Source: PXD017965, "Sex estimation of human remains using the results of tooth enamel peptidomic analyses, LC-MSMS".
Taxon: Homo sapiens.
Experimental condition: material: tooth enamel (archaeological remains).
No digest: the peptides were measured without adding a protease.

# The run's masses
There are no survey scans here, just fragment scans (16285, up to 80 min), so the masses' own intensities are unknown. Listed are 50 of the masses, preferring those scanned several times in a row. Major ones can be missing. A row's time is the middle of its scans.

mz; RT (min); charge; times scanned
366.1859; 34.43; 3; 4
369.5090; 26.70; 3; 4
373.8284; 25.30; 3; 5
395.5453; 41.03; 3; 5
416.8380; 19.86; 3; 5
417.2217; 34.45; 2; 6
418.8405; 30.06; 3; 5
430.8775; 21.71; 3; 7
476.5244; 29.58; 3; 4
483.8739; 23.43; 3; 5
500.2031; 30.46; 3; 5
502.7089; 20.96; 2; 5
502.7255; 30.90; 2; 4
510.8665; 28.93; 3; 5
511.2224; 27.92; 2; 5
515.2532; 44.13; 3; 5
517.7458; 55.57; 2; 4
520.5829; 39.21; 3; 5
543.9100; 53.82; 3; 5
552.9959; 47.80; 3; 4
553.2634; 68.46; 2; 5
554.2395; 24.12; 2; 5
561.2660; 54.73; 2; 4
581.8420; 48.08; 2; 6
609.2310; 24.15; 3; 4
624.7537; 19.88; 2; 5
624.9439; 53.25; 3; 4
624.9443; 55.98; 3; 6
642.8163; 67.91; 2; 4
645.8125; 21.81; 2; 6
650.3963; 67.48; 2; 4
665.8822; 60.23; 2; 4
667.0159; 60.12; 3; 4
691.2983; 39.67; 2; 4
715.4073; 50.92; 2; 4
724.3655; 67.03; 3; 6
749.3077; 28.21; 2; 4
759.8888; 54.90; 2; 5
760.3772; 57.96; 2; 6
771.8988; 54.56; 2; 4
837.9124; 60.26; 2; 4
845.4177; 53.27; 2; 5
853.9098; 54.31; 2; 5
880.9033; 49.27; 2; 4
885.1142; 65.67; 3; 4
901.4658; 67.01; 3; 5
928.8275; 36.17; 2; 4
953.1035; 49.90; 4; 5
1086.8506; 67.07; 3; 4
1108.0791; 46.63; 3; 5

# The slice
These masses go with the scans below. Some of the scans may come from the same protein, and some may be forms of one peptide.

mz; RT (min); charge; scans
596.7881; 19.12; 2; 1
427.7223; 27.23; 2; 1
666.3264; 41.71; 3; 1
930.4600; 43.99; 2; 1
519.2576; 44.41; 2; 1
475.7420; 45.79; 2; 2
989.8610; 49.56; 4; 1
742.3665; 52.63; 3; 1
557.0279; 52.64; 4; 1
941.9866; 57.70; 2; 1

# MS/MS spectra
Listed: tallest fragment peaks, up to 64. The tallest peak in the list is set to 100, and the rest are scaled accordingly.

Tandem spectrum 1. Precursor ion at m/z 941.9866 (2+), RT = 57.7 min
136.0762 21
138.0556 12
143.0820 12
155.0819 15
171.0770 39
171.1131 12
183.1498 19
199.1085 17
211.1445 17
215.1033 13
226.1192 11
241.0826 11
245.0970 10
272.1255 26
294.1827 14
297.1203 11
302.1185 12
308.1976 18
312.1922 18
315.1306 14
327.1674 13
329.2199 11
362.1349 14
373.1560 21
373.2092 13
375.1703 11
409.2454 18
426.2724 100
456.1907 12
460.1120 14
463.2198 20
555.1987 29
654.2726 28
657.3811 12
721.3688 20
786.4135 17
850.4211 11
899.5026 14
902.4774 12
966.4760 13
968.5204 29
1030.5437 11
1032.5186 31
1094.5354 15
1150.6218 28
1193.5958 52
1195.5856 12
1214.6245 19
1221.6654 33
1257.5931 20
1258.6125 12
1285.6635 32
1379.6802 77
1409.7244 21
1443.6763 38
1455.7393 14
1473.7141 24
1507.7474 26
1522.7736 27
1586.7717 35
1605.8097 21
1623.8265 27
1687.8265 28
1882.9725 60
Best match: TPLKWYQSM[+15.9949]IRPPYS (90%)
Source protein: Amelogenin, Y isoform (AMELY, Q99218)
Ion assignments:
imm. Y 136.08
a2 171.11
b2 199.11
b3-H2O 294.18
b3 312.19
y4 463.22
y8-CH4SO 902.48
y8 966.48
y9 1094.54
y10-CH4SO 1193.60
y10 1257.59
y11-CH4SO 1379.68
y11 1443.68

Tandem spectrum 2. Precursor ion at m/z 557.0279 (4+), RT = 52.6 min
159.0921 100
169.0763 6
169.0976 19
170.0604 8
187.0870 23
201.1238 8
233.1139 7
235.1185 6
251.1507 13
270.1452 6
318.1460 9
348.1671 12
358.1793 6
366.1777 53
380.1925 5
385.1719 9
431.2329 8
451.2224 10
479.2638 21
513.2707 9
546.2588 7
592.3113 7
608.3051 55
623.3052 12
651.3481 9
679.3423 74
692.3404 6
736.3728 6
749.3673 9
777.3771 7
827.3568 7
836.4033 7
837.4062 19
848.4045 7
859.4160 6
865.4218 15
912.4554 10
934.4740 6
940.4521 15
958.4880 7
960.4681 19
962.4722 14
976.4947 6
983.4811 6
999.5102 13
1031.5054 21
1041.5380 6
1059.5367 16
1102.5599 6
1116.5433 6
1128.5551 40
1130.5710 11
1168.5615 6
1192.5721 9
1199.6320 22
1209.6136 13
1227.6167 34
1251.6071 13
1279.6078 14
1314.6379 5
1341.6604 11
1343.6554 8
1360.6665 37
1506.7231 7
Best match: DLHLEAWPATDKTKQEEVD (90%)
Source protein: Amelogenin, Y isoform (AMELY, Q99218)
Ion assignments:
imm. W 159.09
int PA 169.10
a2 201.12
y2 233.11
int LH 251.15
int PAT 270.15
b3-H2O 348.17
b3 366.18
int HLE 380.19
int PATD 385.17
b4 479.26
int PATDK 513.27
b5 608.31
y11-H2O^2 623.31
a6 651.35
b6 679.34
y7 848.40
b7 865.42
a8 934.47
y8-H2O 958.49
b8 962.47
y8 976.49
b10-H2O 1116.54
y10 1192.57
y12 1360.67

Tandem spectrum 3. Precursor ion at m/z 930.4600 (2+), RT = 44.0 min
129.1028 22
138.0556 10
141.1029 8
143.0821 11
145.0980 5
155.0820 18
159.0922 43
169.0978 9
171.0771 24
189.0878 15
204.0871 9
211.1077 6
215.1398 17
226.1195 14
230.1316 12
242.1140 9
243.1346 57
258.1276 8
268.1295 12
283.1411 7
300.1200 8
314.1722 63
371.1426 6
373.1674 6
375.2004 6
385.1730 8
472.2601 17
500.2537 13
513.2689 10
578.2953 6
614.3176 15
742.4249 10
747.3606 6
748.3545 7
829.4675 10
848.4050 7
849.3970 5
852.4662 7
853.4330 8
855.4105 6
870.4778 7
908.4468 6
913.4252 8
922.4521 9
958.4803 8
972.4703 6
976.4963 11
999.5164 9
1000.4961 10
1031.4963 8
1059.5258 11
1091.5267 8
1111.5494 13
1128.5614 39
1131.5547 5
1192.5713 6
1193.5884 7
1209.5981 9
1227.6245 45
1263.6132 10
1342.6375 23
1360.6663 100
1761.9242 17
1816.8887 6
Against scan 2, the neutral mass is about 365.18 Da lighter. Recurring here: that scan's y7, y8, y10 and y12. Moved by the same mass: scan 2's b5 to 243.13 (b2 here), b6 to 314.17 (b3 here), b7 to 500.25 (b4 here).
Best match: LEAWPATDKTKQEEVD (99%)
Source protein: Amelogenin, Y isoform (AMELY, Q99218)
Ion assignments:
int PA-CO 141.10
imm. W 159.09
int PA 169.10
a2 215.14
b2 243.13
b3 314.17
int PATD 385.17
a4 472.26
b4 500.25
int PATDK 513.27
int PATDKT 614.32
y6 747.36
y7 848.41
y8-H2O 958.48
y8 976.50
y9 1091.53
y10 1192.57
y11 1263.61
y12 1360.67

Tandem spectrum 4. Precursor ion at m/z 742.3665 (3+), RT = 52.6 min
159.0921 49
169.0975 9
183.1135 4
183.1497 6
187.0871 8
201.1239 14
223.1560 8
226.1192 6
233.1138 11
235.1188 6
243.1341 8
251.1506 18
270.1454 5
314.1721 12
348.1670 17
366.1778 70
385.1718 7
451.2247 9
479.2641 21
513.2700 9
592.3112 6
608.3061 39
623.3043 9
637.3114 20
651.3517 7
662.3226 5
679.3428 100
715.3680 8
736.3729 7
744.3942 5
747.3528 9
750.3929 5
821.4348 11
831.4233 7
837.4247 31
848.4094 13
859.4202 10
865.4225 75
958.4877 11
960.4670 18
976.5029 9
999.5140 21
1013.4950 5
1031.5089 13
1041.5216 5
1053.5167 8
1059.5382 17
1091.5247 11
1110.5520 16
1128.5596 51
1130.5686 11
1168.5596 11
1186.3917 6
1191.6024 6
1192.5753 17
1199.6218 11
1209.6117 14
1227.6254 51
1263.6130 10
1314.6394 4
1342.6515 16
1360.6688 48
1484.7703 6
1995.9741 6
The same neutral mass as scan 2, in a different charge state and at about the same time. Shared peaks include scan 2's b5, b6, b7, y2, y7, y8, y10 and y12.
Best match: DLHLEAWPATDKTKQEEVD (99%)
Source protein: Amelogenin, Y isoform (AMELY, Q99218)
Ion assignments:
imm. W 159.09
int PA 169.10
a2 201.12
int LH-CO 223.16
y2 233.11
int LE 243.13
int LH 251.15
int PAT 270.15
int LEA 314.17
b3-H2O 348.17
b3 366.18
int PATD 385.17
b4 479.26
int PATDK 513.27
b5 608.31
y11-H2O^2 623.30
a6 651.35
b6 679.34
y6 747.35
a7 837.42
y7 848.41
b7 865.42
y8-H2O 958.49
y8 976.50
y9 1091.52
y10 1192.58
y11 1263.61
y12-H2O 1342.65
y12 1360.67

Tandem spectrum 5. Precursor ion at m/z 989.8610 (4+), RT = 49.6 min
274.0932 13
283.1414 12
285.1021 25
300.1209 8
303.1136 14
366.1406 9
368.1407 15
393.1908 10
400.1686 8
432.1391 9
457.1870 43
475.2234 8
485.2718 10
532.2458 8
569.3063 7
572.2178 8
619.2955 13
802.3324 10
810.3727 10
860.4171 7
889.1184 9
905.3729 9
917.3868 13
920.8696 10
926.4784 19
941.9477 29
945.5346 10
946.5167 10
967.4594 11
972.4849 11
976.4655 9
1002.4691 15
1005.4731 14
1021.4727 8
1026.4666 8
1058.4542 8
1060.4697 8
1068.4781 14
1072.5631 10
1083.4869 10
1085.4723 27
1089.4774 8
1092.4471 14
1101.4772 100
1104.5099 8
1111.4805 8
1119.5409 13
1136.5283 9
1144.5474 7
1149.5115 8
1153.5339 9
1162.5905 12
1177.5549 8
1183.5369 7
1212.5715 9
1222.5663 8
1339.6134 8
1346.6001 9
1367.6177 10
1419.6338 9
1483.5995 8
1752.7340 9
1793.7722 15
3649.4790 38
Best match: no confident match

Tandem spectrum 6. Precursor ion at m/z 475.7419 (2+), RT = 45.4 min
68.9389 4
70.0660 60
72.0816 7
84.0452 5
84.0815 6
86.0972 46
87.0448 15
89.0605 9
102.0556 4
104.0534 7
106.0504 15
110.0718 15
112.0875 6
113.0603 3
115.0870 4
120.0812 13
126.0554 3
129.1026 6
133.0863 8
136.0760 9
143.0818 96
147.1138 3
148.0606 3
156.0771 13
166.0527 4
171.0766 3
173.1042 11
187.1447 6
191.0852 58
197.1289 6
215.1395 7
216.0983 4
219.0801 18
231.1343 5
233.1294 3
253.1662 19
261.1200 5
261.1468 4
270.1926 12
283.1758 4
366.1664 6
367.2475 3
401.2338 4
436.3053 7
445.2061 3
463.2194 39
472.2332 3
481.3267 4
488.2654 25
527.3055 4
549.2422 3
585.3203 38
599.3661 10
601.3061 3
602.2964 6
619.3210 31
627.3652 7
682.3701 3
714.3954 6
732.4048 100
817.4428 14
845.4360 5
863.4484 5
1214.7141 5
Best match: SMIRPPYS (99%)
Source protein: Amelogenin, Y isoform (AMELY, Q99218)
Ion assignments:
imm. P 70.07
imm. L/I 86.10
imm. M 104.05
y1 106.05
imm. R-NH3 112.09
imm. Y 136.08
a2 191.09
b2 219.08
int IR 270.19
y3 366.17
int IRP 367.25
int MIR 401.23
y4-H2O 445.21
y4 463.22
b4 488.27
b5 585.32
y5-H2O 601.31
y5-NH3 602.30
y5 619.32
b6 682.37
y6-H2O 714.40
y6 732.40
a7 817.44
b7 845.44
y7 863.45

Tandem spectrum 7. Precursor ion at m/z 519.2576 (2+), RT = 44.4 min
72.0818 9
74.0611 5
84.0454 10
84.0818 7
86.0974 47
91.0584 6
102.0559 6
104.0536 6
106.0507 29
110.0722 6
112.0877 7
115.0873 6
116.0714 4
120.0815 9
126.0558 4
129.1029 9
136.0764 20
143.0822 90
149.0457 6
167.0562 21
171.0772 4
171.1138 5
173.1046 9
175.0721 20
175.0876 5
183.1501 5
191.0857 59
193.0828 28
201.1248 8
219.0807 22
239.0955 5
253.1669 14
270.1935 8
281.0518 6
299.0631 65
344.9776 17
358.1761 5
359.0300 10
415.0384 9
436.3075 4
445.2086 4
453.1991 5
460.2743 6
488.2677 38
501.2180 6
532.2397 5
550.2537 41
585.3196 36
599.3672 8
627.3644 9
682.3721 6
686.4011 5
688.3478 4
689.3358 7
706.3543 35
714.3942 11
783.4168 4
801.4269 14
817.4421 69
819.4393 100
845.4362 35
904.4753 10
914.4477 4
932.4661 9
Relative to scan 6, the neutral mass is about 87.03 Da heavier. The peaks in common include that scan's b2, b4, b5, b6, b7 and y1. Shifted by that mass: that scan's y3 to 453.20 (y4 here), y4 to 550.25 (y5 here), y5 to 706.35 (y6 here), y6 to 819.44 (y7 here).
Best match: SMIRPPYSS (99%)
Source protein: Amelogenin, Y isoform (AMELY, Q99218)
Ion assignments:
imm. L/I 86.10
imm. M 104.05
y1 106.05
imm. R-NH3 112.09
imm. Y 136.08
y2-H2O 175.07
a2 191.09
y2 193.08
b2 219.08
int IR 270.19
int PPY 358.18
int PPYS 445.21
y4 453.20
a4 460.27
b4 488.27
y5-H2O 532.24
y5 550.25
b5 585.32
b6 682.37
y6-H2O 688.35
y6 706.35
y7-H2O 801.43
a7 817.44
y7 819.44
b7 845.44
a8 904.48
b8 932.47

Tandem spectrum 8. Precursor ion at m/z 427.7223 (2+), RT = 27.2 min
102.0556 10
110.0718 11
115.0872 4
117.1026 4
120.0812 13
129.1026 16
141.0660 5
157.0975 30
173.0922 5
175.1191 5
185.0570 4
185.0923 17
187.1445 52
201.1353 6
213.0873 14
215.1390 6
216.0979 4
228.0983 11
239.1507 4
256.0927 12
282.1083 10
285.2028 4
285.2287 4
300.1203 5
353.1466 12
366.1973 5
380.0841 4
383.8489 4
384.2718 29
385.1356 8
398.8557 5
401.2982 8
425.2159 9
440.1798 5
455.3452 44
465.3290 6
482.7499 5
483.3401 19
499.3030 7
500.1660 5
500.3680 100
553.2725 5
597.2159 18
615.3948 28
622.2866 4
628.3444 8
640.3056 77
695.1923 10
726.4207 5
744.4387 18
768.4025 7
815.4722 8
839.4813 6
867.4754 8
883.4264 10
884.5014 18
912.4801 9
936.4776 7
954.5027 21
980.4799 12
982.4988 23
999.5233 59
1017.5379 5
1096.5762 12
Best match: TLSQYSR (60%) or something else (40%)
Ion assignments:
y1 175.12
a2 187.14
b2 215.14
y3 425.22
y4 553.27
y5 640.31

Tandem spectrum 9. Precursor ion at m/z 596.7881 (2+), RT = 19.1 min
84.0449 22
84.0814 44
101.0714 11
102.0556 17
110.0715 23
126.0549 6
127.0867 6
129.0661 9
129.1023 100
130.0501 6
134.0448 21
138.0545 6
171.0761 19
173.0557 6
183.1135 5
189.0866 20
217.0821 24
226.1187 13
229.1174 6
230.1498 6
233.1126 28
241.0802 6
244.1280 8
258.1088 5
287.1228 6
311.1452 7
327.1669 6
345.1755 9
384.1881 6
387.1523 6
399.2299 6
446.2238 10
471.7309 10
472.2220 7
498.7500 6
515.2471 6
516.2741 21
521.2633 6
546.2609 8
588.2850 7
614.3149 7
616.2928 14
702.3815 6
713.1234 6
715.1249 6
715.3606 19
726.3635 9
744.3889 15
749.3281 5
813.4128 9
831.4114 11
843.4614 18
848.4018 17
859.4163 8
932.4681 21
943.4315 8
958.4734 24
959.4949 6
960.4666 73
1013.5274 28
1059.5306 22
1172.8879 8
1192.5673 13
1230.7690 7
Best match: TDKTKQEEVD (99%)
Source protein: Amelogenin, Y isoform (AMELY, Q99218)
Ion assignments:
imm. E-H2O 84.04
imm. K-NH3 84.08
imm. Q 101.07
imm. E 102.06
y1 134.04
a2 189.09
b2 217.08
y2 233.11
b3-H2O 327.17
b3 345.18
int QEE 387.15
b4 446.22
b8-H2O^2 471.73
b8-NH3^2 472.22
int KQEE 515.25
b9-H2O^2 521.26
y9^2 546.26
precursor-NH3^2 588.29
b6 702.38
b7-H2O 813.41
b7 831.41
y7 848.40
a8 932.47
b8-NH3 943.43
y8-H2O 958.47
b8 960.47
b9 1059.53
precursor 1192.57

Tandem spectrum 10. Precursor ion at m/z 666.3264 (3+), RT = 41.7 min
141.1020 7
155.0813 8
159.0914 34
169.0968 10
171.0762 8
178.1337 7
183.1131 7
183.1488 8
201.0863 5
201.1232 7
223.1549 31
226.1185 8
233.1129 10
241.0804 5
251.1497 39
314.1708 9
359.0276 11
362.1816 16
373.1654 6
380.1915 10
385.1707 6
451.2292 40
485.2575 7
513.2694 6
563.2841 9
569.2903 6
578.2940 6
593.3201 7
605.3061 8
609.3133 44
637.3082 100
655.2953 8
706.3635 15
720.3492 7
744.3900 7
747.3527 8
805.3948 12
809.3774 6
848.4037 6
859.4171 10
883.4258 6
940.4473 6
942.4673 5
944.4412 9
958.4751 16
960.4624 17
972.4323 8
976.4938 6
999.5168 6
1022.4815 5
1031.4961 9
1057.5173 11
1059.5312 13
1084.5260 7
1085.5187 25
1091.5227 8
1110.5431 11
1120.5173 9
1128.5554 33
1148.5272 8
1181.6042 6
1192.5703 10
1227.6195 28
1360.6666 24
Compared with scan 3, the neutral mass is about 137.05 Da heavier. Recurring here: scan 3's y6, y7, y8, y9, y10 and y12. Moved by the same mass: that scan's b2 to 380.19 (b3 here), b3 to 451.23 (b4 here), b4 to 637.31 (b5 here).
Best match: HLEAWPATDKTKQEEVD (99%)
Source protein: Amelogenin, Y isoform (AMELY, Q99218)
Ion assignments:
int PA-CO 141.10
imm. W 159.09
int PA 169.10
int EA 201.09
a2 223.15
b4^2 226.12
y2 233.11
b2 251.15
int LEA 314.17
b3-H2O 362.18
b3 380.19
int PATD 385.17
b4 451.23
int PATDK 513.27
a5 609.31
b5 637.31
y6 747.35
b7 805.39
y7 848.40
y8-H2O 958.48
y8 976.49
y9 1091.52
y10 1192.57
y12 1360.67

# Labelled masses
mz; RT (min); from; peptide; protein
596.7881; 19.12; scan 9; TDKTKQEEVD; AMELY
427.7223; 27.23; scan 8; TLSQYSR (uncertain); -
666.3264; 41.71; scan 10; HLEAWPATDKTKQEEVD; AMELY
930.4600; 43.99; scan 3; LEAWPATDKTKQEEVD; AMELY
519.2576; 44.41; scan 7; SMIRPPYSS; AMELY
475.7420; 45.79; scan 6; SMIRPPYS; AMELY
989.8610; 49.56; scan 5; unassigned; -
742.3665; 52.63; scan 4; DLHLEAWPATDKTKQEEVD; AMELY
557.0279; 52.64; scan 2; DLHLEAWPATDKTKQEEVD; AMELY
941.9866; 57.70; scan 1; TPLKWYQSM[+15.9949]IRPPYS; AMELY

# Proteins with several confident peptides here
- Scans 1, 2, 3, 4, 6, 7, 9 and 10: 7 peptides of Amelogenin, Y isoform (AMELY, Q99218). These scans cover residues 51-66 and 188-206 of its 206 residues.